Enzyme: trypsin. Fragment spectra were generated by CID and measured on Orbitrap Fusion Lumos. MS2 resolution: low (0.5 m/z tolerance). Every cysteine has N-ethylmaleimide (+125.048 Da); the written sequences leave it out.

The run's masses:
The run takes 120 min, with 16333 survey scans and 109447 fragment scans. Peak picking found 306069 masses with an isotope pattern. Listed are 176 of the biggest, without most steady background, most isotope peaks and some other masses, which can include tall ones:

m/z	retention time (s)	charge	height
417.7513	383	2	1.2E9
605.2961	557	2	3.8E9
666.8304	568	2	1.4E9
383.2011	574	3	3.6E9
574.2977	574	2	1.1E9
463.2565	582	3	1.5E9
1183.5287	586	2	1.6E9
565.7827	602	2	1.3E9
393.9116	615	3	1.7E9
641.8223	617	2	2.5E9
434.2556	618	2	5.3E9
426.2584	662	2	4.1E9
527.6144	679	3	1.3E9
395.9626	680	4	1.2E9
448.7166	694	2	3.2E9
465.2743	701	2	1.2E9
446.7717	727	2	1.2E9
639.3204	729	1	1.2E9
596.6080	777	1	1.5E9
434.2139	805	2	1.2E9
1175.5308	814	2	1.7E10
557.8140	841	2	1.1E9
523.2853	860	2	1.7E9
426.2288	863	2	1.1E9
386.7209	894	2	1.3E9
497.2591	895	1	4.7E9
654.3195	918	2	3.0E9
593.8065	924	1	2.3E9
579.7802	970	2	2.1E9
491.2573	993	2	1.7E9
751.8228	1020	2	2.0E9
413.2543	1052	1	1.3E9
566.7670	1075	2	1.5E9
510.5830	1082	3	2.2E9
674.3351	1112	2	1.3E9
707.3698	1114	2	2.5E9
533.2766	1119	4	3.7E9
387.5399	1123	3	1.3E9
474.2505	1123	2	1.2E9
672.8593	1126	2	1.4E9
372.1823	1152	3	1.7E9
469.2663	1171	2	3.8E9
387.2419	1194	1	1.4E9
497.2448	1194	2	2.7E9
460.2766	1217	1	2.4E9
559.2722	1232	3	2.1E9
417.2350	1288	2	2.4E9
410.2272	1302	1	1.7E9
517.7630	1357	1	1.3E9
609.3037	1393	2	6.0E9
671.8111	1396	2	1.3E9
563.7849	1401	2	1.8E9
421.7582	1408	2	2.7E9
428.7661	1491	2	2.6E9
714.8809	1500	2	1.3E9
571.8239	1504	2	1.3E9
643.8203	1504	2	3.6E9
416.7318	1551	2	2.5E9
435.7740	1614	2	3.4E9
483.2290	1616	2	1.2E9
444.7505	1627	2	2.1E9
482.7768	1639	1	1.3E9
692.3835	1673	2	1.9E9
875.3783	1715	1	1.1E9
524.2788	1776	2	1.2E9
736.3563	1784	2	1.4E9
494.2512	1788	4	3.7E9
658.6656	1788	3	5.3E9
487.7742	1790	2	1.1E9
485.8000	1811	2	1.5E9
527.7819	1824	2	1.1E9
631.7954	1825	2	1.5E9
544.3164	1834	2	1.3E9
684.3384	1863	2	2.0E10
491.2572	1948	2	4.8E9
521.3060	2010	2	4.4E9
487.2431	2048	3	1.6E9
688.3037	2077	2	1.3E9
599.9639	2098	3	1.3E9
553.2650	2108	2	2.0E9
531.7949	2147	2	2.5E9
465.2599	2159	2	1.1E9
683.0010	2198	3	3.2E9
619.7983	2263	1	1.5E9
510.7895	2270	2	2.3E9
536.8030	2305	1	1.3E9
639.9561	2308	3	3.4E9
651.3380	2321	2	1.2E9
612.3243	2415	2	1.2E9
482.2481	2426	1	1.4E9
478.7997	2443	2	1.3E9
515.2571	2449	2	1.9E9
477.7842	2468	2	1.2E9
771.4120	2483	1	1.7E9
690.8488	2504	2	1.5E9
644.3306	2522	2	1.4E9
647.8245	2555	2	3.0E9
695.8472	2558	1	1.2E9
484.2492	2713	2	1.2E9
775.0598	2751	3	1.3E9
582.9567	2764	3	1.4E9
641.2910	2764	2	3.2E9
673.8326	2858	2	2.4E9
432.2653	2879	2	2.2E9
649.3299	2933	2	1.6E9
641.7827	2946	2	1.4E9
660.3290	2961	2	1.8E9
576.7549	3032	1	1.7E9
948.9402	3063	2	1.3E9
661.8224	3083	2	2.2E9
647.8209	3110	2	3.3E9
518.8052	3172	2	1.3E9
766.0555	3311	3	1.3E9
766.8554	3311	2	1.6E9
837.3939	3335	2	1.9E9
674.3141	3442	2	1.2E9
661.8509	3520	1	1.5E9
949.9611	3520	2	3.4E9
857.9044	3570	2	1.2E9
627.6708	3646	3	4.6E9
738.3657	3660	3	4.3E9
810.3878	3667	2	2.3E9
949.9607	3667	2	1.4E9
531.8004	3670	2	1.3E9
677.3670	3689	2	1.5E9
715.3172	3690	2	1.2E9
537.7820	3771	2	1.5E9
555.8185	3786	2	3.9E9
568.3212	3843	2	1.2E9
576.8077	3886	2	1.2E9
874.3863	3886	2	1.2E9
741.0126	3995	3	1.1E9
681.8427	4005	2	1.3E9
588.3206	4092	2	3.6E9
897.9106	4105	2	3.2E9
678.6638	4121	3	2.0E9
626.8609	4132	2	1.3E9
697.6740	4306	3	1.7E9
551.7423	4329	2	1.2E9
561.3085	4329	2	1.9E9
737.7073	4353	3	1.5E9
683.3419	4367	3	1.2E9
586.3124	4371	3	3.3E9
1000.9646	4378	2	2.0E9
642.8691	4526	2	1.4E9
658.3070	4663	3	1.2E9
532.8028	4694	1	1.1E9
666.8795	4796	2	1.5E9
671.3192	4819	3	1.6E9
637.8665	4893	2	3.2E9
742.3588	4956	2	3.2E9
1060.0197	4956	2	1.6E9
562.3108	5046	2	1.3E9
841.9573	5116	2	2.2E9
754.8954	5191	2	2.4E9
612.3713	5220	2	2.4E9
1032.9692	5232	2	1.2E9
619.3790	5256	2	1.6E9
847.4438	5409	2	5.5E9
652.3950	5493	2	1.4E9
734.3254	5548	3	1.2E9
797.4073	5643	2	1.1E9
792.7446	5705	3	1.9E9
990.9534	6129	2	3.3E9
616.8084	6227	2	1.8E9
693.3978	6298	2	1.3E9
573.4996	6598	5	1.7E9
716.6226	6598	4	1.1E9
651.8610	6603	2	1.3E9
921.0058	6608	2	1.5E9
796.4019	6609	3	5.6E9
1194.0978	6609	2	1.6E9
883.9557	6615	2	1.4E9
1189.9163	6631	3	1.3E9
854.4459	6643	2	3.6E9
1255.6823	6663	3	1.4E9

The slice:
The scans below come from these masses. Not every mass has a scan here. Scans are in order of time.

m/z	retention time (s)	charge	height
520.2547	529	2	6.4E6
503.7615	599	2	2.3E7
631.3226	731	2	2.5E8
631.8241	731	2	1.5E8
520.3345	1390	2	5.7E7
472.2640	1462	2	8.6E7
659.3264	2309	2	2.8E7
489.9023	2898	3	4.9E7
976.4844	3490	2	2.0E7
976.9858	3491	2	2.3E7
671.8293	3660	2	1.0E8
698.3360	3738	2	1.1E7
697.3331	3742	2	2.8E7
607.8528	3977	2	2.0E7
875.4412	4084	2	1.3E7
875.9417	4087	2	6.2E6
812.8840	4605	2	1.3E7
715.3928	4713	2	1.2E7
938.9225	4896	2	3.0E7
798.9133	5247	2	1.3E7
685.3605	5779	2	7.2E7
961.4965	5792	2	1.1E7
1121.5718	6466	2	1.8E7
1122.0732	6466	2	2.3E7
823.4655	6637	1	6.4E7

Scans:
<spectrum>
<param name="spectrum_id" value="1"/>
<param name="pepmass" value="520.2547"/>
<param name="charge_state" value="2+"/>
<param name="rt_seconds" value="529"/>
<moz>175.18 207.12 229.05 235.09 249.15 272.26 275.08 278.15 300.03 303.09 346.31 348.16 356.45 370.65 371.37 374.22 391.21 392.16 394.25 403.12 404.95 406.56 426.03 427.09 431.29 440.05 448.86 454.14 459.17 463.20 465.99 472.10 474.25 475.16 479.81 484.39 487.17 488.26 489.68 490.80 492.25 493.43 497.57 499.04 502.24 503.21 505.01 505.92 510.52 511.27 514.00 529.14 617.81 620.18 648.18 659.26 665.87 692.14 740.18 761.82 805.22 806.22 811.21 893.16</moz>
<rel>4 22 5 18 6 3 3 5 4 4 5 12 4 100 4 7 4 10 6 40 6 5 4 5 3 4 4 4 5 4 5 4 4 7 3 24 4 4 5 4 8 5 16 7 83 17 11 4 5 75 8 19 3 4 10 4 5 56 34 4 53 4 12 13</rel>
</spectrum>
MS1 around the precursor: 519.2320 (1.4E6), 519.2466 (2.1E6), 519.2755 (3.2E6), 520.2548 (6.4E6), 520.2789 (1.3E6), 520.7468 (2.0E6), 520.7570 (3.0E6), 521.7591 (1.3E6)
Fragment annotation: 207.12 is a2 | 235.09 is b2 | 278.15 is y2 | 348.16 is b3 | 392.16 is y3 | 403.12 is y6^2 | 511.27 is precursor-18^2 | 529.14 is y4 | 648.18 is b5 | 692.14 is y5 | 805.22 is y6 | 806.22 is y6 M+1 | 893.16 is b7
Sequence: AYLYHNMK
ID confidence: 99%

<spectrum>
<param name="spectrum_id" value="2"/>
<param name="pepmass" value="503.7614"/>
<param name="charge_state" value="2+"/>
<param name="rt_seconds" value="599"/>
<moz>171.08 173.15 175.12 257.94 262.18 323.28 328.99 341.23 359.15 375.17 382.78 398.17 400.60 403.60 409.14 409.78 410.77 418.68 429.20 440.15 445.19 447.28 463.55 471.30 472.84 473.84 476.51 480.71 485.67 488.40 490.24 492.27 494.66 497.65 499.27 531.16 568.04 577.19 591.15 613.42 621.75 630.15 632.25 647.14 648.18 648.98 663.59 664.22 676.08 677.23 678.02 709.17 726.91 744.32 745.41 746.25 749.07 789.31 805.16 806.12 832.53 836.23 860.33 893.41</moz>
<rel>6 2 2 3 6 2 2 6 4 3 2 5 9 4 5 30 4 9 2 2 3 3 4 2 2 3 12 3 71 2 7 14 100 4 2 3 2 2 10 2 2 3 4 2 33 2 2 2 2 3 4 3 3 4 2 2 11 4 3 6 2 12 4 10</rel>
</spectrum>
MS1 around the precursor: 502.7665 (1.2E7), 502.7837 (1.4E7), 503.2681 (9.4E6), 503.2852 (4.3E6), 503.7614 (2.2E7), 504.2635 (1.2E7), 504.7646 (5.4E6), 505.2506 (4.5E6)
Fragment annotation: 171.08 is b2 | 175.12 is y1 | 262.18 is y2 | 341.23 is b4-18 | 359.15 is b4 | 375.17 is y3 | 398.17 is b5-18 | 409.78 is y8-18^2 | 418.68 is y8^2 | 490.24 is y4 | 494.66 is precursor-18^2 | 499.27 is b6-18 | 591.15 is y5 | 632.25 is b7 | 648.18 is y6 | 648.98 is y6 M+1 | 749.07 is y7 | 832.53 is b9 | 836.23 is y8 | 893.41 is y9
Sequence: LGSTGTDISR
ID confidence: 99%

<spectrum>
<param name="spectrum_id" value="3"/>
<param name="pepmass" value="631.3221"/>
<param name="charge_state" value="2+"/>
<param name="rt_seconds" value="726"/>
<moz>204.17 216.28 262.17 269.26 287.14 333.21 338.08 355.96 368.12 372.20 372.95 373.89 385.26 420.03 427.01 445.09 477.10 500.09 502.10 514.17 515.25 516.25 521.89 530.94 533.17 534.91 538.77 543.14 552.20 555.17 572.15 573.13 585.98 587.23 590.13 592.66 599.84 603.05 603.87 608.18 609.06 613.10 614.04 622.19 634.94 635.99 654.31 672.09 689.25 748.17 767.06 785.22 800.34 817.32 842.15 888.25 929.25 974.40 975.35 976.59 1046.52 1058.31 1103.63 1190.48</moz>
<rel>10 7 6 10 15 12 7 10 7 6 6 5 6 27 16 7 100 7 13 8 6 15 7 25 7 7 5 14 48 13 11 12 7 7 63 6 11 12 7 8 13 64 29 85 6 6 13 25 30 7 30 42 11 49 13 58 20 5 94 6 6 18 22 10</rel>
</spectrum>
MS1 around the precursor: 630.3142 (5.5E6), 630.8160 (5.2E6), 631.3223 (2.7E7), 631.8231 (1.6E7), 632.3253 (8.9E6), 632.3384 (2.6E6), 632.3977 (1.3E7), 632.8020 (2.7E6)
Fragment annotation: 204.17 is y2 | 333.21 is y3 | 355.96 is b5-18 | 420.03 is y4 | 427.01 is b6-18 | 445.09 is b6 | 477.10 is y5 | 543.14 is y12-18^2 | 552.20 is y12^2 | 555.17 is b7-18 | 572.15 is y6-18 | 573.13 is b7 | 590.13 is y6 | 622.19 is precursor-18^2 | 672.09 is b8 | 689.25 is y7 | 785.22 is b9 | 800.34 is y8-17 | 817.32 is y8 | 842.15 is b10 | 888.25 is y9 | 929.25 is b11 | 975.35 is y10 | 1046.52 is y11 | 1058.31 is b12
Sequence: SAGASAQVLGSEGK
ID confidence: 99%

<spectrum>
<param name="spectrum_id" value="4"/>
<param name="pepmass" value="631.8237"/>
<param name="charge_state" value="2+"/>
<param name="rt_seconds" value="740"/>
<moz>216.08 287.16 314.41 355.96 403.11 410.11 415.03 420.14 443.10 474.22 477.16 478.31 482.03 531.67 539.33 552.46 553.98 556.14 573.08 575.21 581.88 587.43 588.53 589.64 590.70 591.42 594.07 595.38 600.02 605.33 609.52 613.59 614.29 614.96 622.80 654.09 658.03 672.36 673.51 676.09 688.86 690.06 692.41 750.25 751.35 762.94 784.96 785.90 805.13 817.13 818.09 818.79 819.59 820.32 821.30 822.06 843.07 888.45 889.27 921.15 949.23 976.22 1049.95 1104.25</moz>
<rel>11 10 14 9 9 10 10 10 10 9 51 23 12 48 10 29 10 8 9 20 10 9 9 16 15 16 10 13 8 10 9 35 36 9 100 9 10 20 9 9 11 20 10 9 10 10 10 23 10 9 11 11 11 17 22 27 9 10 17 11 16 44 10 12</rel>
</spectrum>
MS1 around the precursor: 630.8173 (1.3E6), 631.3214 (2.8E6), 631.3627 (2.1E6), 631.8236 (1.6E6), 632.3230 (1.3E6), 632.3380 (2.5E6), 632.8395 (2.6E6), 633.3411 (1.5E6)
Fragment annotation: 216.08 is b3 | 287.16 is b4 | 420.14 is y4 | 477.16 is y5 | 552.46 is y12^2 | 622.80 is precursor-18^2 | 672.36 is b8 | 673.51 is b8 M+1 | 888.45 is y9
Sequence: SAGASAQVLGSEGK at M+1
ID confidence: 99%

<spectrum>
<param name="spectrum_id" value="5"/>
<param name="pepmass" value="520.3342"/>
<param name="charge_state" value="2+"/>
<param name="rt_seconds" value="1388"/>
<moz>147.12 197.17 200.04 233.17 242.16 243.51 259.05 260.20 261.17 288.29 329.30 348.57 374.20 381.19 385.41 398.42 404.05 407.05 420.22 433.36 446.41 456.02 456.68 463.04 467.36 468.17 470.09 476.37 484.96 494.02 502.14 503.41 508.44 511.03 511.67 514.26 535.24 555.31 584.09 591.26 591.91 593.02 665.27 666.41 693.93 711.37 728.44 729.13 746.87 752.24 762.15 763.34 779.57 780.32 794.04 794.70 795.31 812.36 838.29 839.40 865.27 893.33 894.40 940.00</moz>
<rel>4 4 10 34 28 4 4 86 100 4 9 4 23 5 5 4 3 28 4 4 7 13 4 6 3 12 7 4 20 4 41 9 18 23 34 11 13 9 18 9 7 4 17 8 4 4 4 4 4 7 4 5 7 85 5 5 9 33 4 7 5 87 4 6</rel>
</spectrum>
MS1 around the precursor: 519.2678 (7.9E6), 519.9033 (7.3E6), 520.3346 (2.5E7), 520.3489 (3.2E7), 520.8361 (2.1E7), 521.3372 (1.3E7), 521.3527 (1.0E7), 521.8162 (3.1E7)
Fragment annotation: 147.12 is y1 | 200.04 is a2 | 260.20 is y2 | 329.30 is b3 | 407.05 is y7^2 | 456.02 is y4 | 468.17 is b4-17 | 484.96 is b4 | 511.03 is precursor-18^2 | 555.31 is y5 | 584.09 is b5 | 711.37 is y6 | 762.15 is b7-18 | 763.34 is b7-17 | 780.32 is b7 | 795.31 is y7-17 | 812.36 is y7 | 893.33 is b8 | 894.40 is b8 M+1
Sequence: NLTRVPVLK
ID confidence: 99%

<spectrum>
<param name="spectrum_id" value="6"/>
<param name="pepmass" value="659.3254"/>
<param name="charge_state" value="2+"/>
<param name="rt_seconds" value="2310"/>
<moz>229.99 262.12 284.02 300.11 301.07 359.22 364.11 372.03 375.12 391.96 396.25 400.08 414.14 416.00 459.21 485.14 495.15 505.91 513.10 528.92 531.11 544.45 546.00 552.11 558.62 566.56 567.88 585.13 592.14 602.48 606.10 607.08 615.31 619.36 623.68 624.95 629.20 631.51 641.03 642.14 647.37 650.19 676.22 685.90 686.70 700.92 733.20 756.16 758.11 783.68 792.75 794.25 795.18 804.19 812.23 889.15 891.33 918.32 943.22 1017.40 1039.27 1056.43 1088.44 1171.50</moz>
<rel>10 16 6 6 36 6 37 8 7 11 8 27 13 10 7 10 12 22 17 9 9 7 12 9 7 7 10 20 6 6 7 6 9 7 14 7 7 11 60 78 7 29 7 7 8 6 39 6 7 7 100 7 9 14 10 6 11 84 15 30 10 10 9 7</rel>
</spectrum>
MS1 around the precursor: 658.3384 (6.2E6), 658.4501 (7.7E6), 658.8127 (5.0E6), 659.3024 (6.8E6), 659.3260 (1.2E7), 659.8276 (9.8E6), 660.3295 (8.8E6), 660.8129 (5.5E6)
Fragment annotation: 229.99 is b2 | 262.12 is y2 | 284.02 is b3-17 | 301.07 is b3 | 372.03 is a4 | 375.12 is y3 | 400.08 is b4 | 585.13 is b6 | 619.36 is y5 | 642.14 is b7 | 650.19 is precursor-18^2 | 676.22 is y6 | 733.20 is y7 | 794.25 is b9-18 | 795.18 is b9-17 | 804.19 is y8 | 812.23 is b9 | 918.32 is y9 | 943.22 is b10 | 1017.40 is y10 | 1039.27 is b11-17 | 1056.43 is b11 | 1088.44 is y11 | 1171.50 is b12
Sequence: NDAVNAGGIMIDK
ID confidence: 99%

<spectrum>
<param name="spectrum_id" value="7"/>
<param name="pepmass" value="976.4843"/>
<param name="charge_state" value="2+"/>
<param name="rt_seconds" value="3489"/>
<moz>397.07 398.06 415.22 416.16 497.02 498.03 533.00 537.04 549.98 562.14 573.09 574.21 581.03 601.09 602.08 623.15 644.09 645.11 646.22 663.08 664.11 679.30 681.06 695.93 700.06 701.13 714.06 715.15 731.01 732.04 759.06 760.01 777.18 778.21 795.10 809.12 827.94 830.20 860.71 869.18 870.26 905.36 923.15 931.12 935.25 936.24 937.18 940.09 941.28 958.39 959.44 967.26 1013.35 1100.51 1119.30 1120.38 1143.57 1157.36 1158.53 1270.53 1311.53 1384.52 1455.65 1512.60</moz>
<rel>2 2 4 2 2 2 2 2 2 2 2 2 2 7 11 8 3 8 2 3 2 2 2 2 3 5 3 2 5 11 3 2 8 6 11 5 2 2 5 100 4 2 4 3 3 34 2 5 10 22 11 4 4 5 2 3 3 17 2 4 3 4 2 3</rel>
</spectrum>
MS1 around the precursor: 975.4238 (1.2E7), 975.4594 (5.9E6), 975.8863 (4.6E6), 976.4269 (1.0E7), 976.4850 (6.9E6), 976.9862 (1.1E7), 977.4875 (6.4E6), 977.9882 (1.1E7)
Fragment annotation: 623.15 is y6 | 777.18 is b8-18 | 809.12 is y8 | 869.18 is y18^2 | 1013.35 is y10 | 1100.51 is y11 | 1143.57 is b12 | 1157.36 is y12 | 1158.53 is y12 M+1 | 1270.53 is y13 | 1311.53 is b14-18 | 1384.52 is y14 | 1455.65 is y15 | 1512.60 is y16
Sequence: LTPQGANIGSGFSVGGGNYR
ID confidence: 99%

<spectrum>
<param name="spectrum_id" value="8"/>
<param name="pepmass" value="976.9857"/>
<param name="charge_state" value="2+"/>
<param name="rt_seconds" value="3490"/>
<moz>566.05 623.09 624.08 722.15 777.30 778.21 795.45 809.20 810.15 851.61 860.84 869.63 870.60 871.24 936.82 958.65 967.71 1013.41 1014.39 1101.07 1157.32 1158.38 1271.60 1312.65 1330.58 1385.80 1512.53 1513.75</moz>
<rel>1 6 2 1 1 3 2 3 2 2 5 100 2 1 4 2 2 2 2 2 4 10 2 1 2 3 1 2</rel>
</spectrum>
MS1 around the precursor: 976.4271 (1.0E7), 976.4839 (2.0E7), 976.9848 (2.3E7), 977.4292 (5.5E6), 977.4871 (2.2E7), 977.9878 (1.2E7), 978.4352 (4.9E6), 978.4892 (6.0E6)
Fragment annotation: 566.05 is y5 | 623.09 is y6 | 624.08 is y6 M+1 | 722.15 is y7 | 777.30 is b8-18 | 778.21 is b8-17 | 809.20 is y8 | 810.15 is y8 M+1 | 869.63 is y18^2 | 1157.32 is y12
Sequence: LTPQGANIGSGFSVGGGNYR at M+1
ID confidence: 90%

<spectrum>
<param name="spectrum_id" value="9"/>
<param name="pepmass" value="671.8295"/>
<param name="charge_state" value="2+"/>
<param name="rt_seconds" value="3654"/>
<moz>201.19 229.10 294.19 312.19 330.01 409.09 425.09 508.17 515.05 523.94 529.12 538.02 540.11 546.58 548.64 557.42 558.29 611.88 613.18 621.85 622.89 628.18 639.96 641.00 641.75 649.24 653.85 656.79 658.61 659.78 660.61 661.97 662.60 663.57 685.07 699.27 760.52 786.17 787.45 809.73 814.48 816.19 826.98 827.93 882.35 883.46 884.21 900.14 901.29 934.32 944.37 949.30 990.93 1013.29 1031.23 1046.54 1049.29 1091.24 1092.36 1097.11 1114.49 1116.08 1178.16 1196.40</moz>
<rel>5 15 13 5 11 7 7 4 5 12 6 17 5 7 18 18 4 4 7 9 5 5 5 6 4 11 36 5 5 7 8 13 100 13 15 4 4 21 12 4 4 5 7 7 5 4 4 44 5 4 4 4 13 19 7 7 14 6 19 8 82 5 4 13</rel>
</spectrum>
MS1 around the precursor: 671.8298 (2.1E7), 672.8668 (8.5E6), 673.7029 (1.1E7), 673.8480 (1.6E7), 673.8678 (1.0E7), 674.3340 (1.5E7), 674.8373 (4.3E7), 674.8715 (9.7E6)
Fragment annotation: 229.10 is b2 | 294.19 is y2 | 312.19 is b3-18 | 330.01 is b3 | 409.09 is y3 | 425.09 is b4-18 | 529.12 is a5 | 538.02 is y4 | 540.11 is b5-17 | 548.64 is y9-18^2 | 557.42 is y9^2 or b5 | 641.00 is b6-17 | 662.60 is precursor-18^2 | 685.07 is y5 | 786.17 is y6 | 882.35 is y7-18 | 900.14 is y7 | 901.29 is y7 M+1 | 934.32 is b8 | 1013.29 is y8 | 1031.23 is b9-18 | 1049.29 is b9 | 1114.49 is y9 | 1196.40 is b10
Sequence: VETLNTFEDFK
ID confidence: 99%

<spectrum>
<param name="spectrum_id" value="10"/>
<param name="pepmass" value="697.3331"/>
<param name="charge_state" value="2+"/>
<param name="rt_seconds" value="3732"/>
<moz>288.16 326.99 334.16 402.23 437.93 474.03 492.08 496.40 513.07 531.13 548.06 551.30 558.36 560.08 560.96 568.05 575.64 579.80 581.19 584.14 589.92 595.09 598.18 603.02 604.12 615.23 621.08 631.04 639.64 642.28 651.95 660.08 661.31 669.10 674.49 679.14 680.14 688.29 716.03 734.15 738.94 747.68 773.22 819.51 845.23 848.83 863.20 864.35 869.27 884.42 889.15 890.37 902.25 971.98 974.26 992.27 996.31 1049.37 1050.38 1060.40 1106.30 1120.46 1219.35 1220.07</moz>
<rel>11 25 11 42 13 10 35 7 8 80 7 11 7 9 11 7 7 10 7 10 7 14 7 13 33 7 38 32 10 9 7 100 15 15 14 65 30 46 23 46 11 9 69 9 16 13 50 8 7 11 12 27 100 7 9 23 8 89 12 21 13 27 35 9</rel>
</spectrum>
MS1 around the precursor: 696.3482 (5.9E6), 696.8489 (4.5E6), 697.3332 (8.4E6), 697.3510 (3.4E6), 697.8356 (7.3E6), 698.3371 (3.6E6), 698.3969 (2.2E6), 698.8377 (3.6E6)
Fragment annotation: 288.16 is y2 | 326.99 is b4-18 | 402.23 is y3 | 474.03 is b5-18 | 492.08 is b5 | 513.07 is y4-18 | 531.13 is y4 | 603.02 is b6-18 | 604.12 is y10^2 | 621.08 is b6 | 639.64 is y11^2 | 660.08 is y5 | 688.29 is precursor-18^2 | 734.15 is b7 | 773.22 is y6 | 845.23 is b8-18 | 863.20 is b8 | 864.35 is b8 M+1 | 902.25 is y7 | 974.26 is b9-18 | 992.27 is b9 | 1049.37 is y8 | 1050.38 is y8 M+1 | 1106.30 is b10 | 1120.46 is y9 | 1219.35 is b11
Sequence: DASAFELEENIR
ID confidence: 99%

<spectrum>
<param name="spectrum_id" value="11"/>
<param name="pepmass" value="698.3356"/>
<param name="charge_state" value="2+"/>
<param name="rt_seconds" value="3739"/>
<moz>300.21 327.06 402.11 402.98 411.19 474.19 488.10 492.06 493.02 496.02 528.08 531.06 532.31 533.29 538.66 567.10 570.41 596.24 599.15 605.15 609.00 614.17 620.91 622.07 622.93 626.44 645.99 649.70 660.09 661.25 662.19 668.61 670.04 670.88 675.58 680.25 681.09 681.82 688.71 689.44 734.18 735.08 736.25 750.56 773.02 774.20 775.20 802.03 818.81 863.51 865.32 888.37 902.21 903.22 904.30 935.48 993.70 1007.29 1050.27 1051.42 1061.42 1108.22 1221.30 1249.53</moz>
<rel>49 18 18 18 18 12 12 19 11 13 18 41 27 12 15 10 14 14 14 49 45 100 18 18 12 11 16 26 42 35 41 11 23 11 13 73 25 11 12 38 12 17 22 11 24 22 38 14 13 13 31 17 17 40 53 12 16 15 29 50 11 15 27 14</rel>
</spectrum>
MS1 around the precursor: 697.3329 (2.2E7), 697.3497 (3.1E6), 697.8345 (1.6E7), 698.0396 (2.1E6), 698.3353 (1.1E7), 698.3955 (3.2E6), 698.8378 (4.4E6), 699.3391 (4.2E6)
Fragment annotation: 327.06 is b4-18 | 402.11 is y3 | 492.06 is b5 | 531.06 is y4 | 620.91 is b6 | 660.09 is y5 | 734.18 is b7 | 902.21 is y7
Sequence: DASAFELEENIR at M+2
ID confidence: 65%

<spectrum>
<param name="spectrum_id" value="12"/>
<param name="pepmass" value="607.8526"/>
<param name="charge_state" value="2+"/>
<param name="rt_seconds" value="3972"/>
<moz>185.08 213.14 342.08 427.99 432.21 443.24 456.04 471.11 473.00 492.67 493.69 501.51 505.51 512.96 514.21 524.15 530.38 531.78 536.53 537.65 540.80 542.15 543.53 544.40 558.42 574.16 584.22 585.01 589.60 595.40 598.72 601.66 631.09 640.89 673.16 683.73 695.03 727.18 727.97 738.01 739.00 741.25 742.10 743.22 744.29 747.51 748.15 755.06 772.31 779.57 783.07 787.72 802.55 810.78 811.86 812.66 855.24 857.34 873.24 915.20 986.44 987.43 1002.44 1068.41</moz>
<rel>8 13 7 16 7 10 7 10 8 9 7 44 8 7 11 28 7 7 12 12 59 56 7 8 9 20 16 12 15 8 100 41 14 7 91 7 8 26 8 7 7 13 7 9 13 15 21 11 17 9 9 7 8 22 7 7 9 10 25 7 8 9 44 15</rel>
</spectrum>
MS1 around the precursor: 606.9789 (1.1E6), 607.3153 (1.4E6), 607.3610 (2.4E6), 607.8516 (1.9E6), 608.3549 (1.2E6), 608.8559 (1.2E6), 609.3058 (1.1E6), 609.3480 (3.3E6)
Fragment annotation: 185.08 is a2 | 213.14 is b2 | 342.08 is b3 | 443.24 is b4 | 501.51 is y9^2 | 514.21 is a5 | 524.15 is b5-18 | 542.15 is b5 | 558.42 is y10^2 | 574.16 is y5 | 598.72 is precursor-18^2 | 673.16 is y6 | 772.31 is y7 | 873.24 is y8 | 1002.44 is y9 | 1068.41 is b10
Sequence: VLETVVNALEK
ID confidence: 99%

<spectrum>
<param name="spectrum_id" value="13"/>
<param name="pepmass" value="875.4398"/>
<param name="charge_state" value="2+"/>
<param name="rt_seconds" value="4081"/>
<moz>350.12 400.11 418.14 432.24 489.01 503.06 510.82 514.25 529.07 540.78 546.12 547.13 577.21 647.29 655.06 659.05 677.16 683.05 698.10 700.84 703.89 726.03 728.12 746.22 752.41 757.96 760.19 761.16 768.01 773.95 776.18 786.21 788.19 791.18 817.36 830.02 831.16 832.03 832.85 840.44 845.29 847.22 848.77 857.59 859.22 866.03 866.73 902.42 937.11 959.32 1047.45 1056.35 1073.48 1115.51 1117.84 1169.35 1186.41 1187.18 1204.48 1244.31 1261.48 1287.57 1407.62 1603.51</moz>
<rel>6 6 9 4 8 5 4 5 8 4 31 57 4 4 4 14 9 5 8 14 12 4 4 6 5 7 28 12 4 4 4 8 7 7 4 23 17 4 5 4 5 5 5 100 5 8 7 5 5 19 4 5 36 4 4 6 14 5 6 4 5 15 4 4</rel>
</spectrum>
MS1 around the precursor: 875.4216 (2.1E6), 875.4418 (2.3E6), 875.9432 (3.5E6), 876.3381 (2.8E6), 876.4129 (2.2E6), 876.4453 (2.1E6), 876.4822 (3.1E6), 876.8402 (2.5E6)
Fragment annotation: 489.01 is y5 | 529.07 is y6-17 | 546.12 is y6 | 659.05 is y7 or b6-18 | 677.16 is b6 | 700.84 is y14^2 | 788.19 is y8 | 791.18 is b7 | 866.03 is precursor-18^2 | 902.42 is y9 | 959.32 is y10 | 1056.35 is y11-17 | 1073.48 is y11 | 1169.35 is y12-17 | 1186.41 is y12 | 1204.48 is b11 | 1244.31 is b12-17 | 1261.48 is b12 | 1287.57 is y13
Sequence: AYDITLNGNEIGGGSIR
ID confidence: 99%

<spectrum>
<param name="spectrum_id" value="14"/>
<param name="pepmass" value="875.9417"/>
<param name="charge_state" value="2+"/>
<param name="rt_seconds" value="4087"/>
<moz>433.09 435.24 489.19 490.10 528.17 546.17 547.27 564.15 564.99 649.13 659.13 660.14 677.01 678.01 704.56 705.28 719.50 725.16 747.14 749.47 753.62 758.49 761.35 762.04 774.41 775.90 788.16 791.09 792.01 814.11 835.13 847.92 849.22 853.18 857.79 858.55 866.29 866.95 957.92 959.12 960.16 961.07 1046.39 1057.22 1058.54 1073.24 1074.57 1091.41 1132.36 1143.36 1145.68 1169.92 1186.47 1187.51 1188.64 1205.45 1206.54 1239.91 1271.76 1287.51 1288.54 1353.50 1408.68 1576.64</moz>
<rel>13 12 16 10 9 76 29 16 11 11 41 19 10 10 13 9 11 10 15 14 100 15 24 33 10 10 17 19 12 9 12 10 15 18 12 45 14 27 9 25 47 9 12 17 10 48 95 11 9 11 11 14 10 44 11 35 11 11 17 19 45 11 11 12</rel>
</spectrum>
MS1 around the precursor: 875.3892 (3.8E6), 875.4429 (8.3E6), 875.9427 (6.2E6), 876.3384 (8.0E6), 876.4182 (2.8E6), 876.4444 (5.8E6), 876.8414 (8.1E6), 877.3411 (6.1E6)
Fragment annotation: 489.19 is y5 | 546.17 is y6 | 547.27 is y6 M+1 | 564.15 is b5 | 649.13 is a6 | 659.13 is y7 | 660.14 is y7 M+1 | 677.01 is b6 | 758.49 is y15^2 | 788.16 is y8 | 791.09 is b7 | 792.01 is b7 M+1 | 866.29 is precursor-18^2 | 959.12 is y10 | 1073.24 is y11 | 1091.41 is b10 | 1186.47 is y12 | 1287.51 is y13
Sequence: AYDITLNGNEIGGGSIR at M+1
ID confidence: 45%
Other candidates: AYDITLN(+0.98)GNEIGGGSIR 35%; AYDITLNGN(+0.98)EIGGGSIR 20%
Either deamidation, or the instrument picked a heavier isotope.

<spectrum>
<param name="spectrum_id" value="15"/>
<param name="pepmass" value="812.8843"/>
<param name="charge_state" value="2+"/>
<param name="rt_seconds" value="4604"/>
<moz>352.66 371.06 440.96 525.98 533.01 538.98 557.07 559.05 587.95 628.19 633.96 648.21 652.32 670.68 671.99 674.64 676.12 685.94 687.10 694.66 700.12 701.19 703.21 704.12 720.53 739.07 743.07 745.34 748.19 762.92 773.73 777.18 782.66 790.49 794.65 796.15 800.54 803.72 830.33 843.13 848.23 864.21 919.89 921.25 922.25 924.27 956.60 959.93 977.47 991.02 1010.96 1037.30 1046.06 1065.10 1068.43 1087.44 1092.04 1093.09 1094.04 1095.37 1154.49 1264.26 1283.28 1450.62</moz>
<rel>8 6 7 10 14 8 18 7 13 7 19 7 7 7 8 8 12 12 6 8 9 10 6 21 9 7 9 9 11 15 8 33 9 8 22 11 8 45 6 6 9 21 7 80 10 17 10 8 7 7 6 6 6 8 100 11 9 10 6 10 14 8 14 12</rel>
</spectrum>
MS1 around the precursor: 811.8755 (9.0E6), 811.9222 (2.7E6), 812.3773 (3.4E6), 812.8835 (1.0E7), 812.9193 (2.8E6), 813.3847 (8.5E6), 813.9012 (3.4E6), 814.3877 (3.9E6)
Fragment annotation: 371.06 is b4 | 533.01 is y4 | 538.98 is b6-18 | 557.07 is b6 | 648.21 is y5 | 676.12 is y12-18^2 or a7 | 704.12 is b7 | 743.07 is b8-18 | 777.18 is y6 | 803.72 is precursor-18^2 | 830.33 is b9-18 | 848.23 is b9 | 864.21 is y7 | 921.25 is y8 | 922.25 is y8 M+1 | 977.47 is b10 | 1068.43 is y9 | 1450.62 is b14
Sequence: ALADSVFGSEDNMIR
ID confidence: 99%

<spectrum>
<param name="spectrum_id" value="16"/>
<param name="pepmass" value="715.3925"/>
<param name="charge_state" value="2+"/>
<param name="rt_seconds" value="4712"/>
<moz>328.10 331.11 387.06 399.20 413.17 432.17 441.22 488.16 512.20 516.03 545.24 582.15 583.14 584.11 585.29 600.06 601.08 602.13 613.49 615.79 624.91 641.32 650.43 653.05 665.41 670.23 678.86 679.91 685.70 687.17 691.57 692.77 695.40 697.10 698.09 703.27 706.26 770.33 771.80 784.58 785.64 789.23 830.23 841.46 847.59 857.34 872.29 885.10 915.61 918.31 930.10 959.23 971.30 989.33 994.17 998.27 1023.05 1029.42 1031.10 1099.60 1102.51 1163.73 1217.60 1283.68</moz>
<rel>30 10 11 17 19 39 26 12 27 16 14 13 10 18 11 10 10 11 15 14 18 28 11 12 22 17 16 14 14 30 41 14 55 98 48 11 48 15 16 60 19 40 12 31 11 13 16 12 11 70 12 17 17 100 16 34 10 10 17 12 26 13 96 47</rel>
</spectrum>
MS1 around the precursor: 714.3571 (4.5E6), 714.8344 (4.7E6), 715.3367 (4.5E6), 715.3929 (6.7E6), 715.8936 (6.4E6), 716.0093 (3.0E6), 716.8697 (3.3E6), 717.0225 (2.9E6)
Fragment annotation: 328.10 is b3 | 331.11 is y3 | 413.17 is a4 | 432.17 is y4 | 441.22 is b4 | 512.20 is b5 | 545.24 is y5 | 641.32 is b6 | 706.26 is precursor-18^2 | 789.23 is y7 | 918.31 is y8 | 989.33 is y9 | 998.27 is b9 | 1099.60 is b10 | 1102.51 is y10 | 1217.60 is y11 | 1283.68 is b12
Sequence: VIDIAEDEITAIK
ID confidence: 99%

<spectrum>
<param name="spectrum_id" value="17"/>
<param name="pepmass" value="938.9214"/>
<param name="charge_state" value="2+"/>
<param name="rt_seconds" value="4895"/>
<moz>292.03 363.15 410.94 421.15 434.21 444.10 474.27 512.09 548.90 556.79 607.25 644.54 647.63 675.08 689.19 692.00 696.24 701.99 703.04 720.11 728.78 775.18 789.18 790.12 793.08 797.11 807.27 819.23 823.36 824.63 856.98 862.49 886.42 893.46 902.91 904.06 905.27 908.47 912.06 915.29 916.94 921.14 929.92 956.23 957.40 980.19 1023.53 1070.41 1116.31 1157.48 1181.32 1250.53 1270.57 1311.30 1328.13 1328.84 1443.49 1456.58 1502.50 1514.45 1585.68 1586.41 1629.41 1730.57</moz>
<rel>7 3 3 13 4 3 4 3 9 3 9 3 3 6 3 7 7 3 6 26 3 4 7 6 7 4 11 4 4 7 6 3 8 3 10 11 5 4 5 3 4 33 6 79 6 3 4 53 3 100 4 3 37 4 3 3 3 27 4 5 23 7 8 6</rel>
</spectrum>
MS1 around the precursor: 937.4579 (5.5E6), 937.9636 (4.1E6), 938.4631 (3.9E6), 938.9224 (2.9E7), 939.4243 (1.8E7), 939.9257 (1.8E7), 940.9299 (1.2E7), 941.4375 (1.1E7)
Fragment annotation: 292.03 is b2 | 363.15 is y3 | 421.15 is b3 | 434.21 is y4 | 548.90 is y5 | 607.25 is b4 | 696.24 is y6 | 720.11 is b5 | 728.78 is y12^2 | 789.18 is b6-18 | 807.27 is b6 | 904.06 is b7-17 | 921.14 is b7 | 929.92 is precursor-18^2 | 956.23 is y8 | 957.40 is y8 M+1 | 1070.41 is y9 | 1157.48 is y10 | 1181.32 is b9 | 1270.57 is y11 | 1443.49 is b11 | 1456.58 is y12 | 1514.45 is b12 | 1585.68 is y13 | 1629.41 is b13 | 1730.57 is b14
Sequence: YQEWLSNPYFDADTK
ID confidence: 99%

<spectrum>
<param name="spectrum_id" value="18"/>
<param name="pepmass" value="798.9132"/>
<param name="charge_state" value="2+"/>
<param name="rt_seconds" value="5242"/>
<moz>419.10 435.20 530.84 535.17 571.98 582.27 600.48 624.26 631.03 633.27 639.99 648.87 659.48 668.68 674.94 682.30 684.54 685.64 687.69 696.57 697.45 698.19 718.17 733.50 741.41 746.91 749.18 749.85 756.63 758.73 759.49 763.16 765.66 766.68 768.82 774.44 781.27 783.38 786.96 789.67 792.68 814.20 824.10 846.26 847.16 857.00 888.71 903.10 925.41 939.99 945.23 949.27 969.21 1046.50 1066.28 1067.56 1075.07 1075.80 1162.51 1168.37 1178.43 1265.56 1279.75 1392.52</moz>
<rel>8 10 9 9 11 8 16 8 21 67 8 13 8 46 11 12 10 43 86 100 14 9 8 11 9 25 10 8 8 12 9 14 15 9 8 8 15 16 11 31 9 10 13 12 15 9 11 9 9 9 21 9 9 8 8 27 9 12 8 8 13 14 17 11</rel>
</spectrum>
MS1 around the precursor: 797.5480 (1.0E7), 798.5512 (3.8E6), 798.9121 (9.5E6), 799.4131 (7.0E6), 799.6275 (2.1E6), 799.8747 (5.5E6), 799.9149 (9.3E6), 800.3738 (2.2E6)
Fragment annotation: 419.10 is y3 | 624.26 is y11-18^2 | 633.27 is y11^2 | 668.68 is y12^2 | 733.50 is y13^2 | 783.38 is b7 | 789.67 is precursor-18^2 | 1067.56 is y9 | 1178.43 is b11 | 1265.56 is y11 | 1279.75 is b12 | 1392.52 is b13
Sequence: MEAPTPRPGQITLW
ID confidence: 99%

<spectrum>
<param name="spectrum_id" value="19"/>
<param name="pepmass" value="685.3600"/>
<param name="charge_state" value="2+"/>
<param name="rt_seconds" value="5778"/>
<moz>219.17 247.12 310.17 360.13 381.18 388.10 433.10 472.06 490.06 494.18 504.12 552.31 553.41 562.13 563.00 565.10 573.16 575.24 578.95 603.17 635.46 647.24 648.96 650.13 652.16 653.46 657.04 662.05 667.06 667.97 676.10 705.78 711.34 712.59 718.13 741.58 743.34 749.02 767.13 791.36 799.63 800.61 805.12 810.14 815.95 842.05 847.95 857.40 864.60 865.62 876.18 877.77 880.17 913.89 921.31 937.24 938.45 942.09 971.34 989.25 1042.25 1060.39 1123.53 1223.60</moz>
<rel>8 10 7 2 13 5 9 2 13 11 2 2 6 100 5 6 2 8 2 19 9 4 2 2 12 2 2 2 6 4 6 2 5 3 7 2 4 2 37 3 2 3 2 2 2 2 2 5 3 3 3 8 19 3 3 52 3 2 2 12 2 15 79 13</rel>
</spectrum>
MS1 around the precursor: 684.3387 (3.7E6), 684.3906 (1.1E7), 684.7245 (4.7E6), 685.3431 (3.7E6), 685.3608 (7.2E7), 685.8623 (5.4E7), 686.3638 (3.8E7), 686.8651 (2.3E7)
Fragment annotation: 219.17 is a2 | 247.12 is b2 | 310.17 is y2 | 381.18 is y3 | 433.10 is b3 | 472.06 is b4-18 | 490.06 is b4 | 494.18 is y4 | 562.13 is y10^2 | 565.10 is y5 | 575.24 is a5 | 603.17 is b5 | 652.16 is y6 | 718.13 is b6 | 767.13 is y7 | 876.18 is b8 | 880.17 is y8 | 937.24 is y9 | 971.34 is b9-18 | 989.25 is b9 | 1060.39 is b10 | 1123.53 is y10 | 1223.60 is b11
Sequence: VFWGLDSALAYK
ID confidence: 99%

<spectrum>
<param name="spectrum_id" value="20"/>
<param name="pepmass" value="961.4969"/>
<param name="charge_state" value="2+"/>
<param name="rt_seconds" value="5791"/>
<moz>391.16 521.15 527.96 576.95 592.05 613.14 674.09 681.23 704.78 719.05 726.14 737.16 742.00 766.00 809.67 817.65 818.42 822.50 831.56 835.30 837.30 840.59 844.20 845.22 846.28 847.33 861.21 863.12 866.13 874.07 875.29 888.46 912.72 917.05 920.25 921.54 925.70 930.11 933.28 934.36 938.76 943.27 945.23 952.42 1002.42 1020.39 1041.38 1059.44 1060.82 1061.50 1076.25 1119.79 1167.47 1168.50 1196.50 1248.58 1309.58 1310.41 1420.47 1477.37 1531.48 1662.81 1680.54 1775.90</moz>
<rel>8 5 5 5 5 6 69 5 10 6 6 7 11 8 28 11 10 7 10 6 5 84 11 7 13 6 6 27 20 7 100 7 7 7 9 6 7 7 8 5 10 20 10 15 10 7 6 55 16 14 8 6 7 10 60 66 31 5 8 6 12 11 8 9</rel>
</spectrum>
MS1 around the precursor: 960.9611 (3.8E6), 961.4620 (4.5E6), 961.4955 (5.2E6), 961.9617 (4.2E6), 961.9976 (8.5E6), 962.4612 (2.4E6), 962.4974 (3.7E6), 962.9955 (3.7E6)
Fragment annotation: 391.16 is y3 | 521.15 is y11-18^2 | 613.14 is b6 | 674.09 is y6 | 704.78 is y14^2 | 726.14 is b7 | 809.67 is y16^2 | 835.30 is a8 | 844.20 is y8 | 846.28 is b8-17 | 847.33 is b8-17 M+1 | 863.12 is b8 | 875.29 is y17^2 | 888.46 is b18^2 | 920.25 is b9 | 945.23 is y9 | 952.42 is precursor-18^2 | 1002.42 is y10 | 1041.38 is y11-18 | 1059.44 is y11 | 1196.50 is y12 | 1248.58 is b13 | 1309.58 is y13 | 1310.41 is y13 M+1 | 1531.48 is b16 | 1662.81 is b17 | 1775.90 is b18
Sequence: GDMPLVLHGGTGIPADMIK
ID confidence: 99%

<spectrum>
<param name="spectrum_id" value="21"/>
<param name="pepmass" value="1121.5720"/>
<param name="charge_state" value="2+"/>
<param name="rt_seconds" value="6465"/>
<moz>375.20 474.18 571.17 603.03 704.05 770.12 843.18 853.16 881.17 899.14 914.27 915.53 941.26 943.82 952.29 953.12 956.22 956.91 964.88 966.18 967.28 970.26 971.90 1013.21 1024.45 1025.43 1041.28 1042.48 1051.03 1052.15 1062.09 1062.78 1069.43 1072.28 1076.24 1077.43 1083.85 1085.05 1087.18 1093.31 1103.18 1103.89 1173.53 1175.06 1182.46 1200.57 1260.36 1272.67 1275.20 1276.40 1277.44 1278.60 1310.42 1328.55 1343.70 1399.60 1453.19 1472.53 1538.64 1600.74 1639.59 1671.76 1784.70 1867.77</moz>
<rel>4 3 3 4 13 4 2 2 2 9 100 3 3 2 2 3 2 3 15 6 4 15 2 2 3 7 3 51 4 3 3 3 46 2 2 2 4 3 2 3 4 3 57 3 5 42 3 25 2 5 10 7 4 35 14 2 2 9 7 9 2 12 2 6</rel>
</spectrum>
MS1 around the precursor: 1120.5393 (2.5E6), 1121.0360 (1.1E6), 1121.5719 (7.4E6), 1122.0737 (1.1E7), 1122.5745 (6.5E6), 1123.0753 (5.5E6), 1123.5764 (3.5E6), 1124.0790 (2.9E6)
Fragment annotation: 375.20 is y3 | 474.18 is y4 | 571.17 is b5 | 603.03 is y5 | 704.05 is y6 | 770.12 is b7 | 899.14 is b8 | 914.27 is y8 | 952.29 is b9-18 | 956.91 is y17^2 | 970.26 is b9 | 1024.45 is y9-18 | 1025.43 is y9-17 | 1042.48 is y9 | 1069.43 is b10 | 1173.53 is y10 | 1182.46 is b11-18 | 1200.57 is b11 | 1272.67 is y11 | 1310.42 is b12-18 | 1328.55 is b12 | 1343.70 is y12 | 1472.53 is y13 | 1538.64 is b14 | 1600.74 is y14 | 1639.59 is b15 | 1671.76 is y15 | 1784.70 is y16 | 1867.77 is b17
Sequence: TDIQIAQEAVMQPITEVAER
ID confidence: 99%

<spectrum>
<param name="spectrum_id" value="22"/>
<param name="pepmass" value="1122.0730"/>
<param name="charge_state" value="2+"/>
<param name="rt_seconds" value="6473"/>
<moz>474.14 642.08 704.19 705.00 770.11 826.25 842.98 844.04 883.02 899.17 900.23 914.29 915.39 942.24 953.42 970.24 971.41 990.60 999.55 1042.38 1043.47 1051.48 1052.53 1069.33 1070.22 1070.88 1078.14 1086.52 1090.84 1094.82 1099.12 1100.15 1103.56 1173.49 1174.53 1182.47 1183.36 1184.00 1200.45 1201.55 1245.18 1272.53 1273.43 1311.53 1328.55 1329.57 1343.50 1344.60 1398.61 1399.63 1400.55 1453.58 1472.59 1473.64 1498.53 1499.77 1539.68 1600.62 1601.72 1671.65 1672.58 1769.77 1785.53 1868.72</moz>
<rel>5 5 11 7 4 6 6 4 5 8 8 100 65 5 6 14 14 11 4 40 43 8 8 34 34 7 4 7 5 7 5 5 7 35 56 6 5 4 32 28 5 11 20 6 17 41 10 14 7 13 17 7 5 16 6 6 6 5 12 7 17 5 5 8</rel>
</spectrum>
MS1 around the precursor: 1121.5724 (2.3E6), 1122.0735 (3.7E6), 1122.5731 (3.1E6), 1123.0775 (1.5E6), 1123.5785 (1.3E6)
Relative to scan 21, this peptide measures about 1.00 Da heavier. Shared peaks include scan 21's b7, b8, b9, b10, b11, y4, y6 and y8.
Fragment annotation: 474.14 is y4 | 642.08 is b6 | 704.19 is y6 | 770.11 is b7 | 899.17 is b8 | 914.29 is y8 | 915.39 is y8 M+1 | 942.24 is a9 | 953.42 is b9-17 | 970.24 is b9 | 1043.47 is y9 | 1051.48 is b10-18 | 1052.53 is b10-17 | 1069.33 is b10 | 1174.53 is y10 | 1182.47 is b11-18 | 1200.45 is b11 | 1201.55 is b11 M+1 | 1273.43 is y11 | 1311.53 is b12-18 | 1329.57 is b12 | 1344.60 is y12 | 1398.61 is a13 | 1473.64 is y13 | 1539.68 is b14 | 1601.72 is y14 | 1672.58 is y15 | 1769.77 is b16 | 1868.72 is b17
Sequence: TDIQIAQEAVMQ(+0.98)PITEVAER
ID confidence: 85%
Other candidates: TDIQIAQEAVMQPITEVAER at M+1 5%
Either deamidation, or the instrument picked a heavier isotope.

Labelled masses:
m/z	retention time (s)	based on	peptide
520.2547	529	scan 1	AYLYHNMK
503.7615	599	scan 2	LGSTGTDISR
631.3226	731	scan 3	SAGASAQVLGSEGK
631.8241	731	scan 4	SAGASAQVLGSEGK at M+1
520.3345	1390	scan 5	NLTRVPVLK
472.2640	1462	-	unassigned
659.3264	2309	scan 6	NDAVNAGGIMIDK
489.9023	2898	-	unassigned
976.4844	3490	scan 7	LTPQGANIGSGFSVGGGNYR
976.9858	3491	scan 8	LTPQGANIGSGFSVGGGNYR at M+1
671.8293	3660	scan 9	VETLNTFEDFK
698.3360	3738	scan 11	DASAFELEENIR at M+2 (uncertain)
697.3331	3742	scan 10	DASAFELEENIR
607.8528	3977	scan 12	VLETVVNALEK
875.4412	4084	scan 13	AYDITLNGNEIGGGSIR
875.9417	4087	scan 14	AYDITLNGNEIGGGSIR at M+1 (uncertain)
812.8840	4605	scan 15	ALADSVFGSEDNMIR
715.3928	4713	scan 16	VIDIAEDEITAIK
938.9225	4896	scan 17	YQEWLSNPYFDADTK
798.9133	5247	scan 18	MEAPTPRPGQITLW
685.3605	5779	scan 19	VFWGLDSALAYK
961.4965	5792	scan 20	GDMPLVLHGGTGIPADMIK
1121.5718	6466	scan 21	TDIQIAQEAVMQPITEVAER
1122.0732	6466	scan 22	TDIQIAQEAVMQ(+0.98)PITEVAER
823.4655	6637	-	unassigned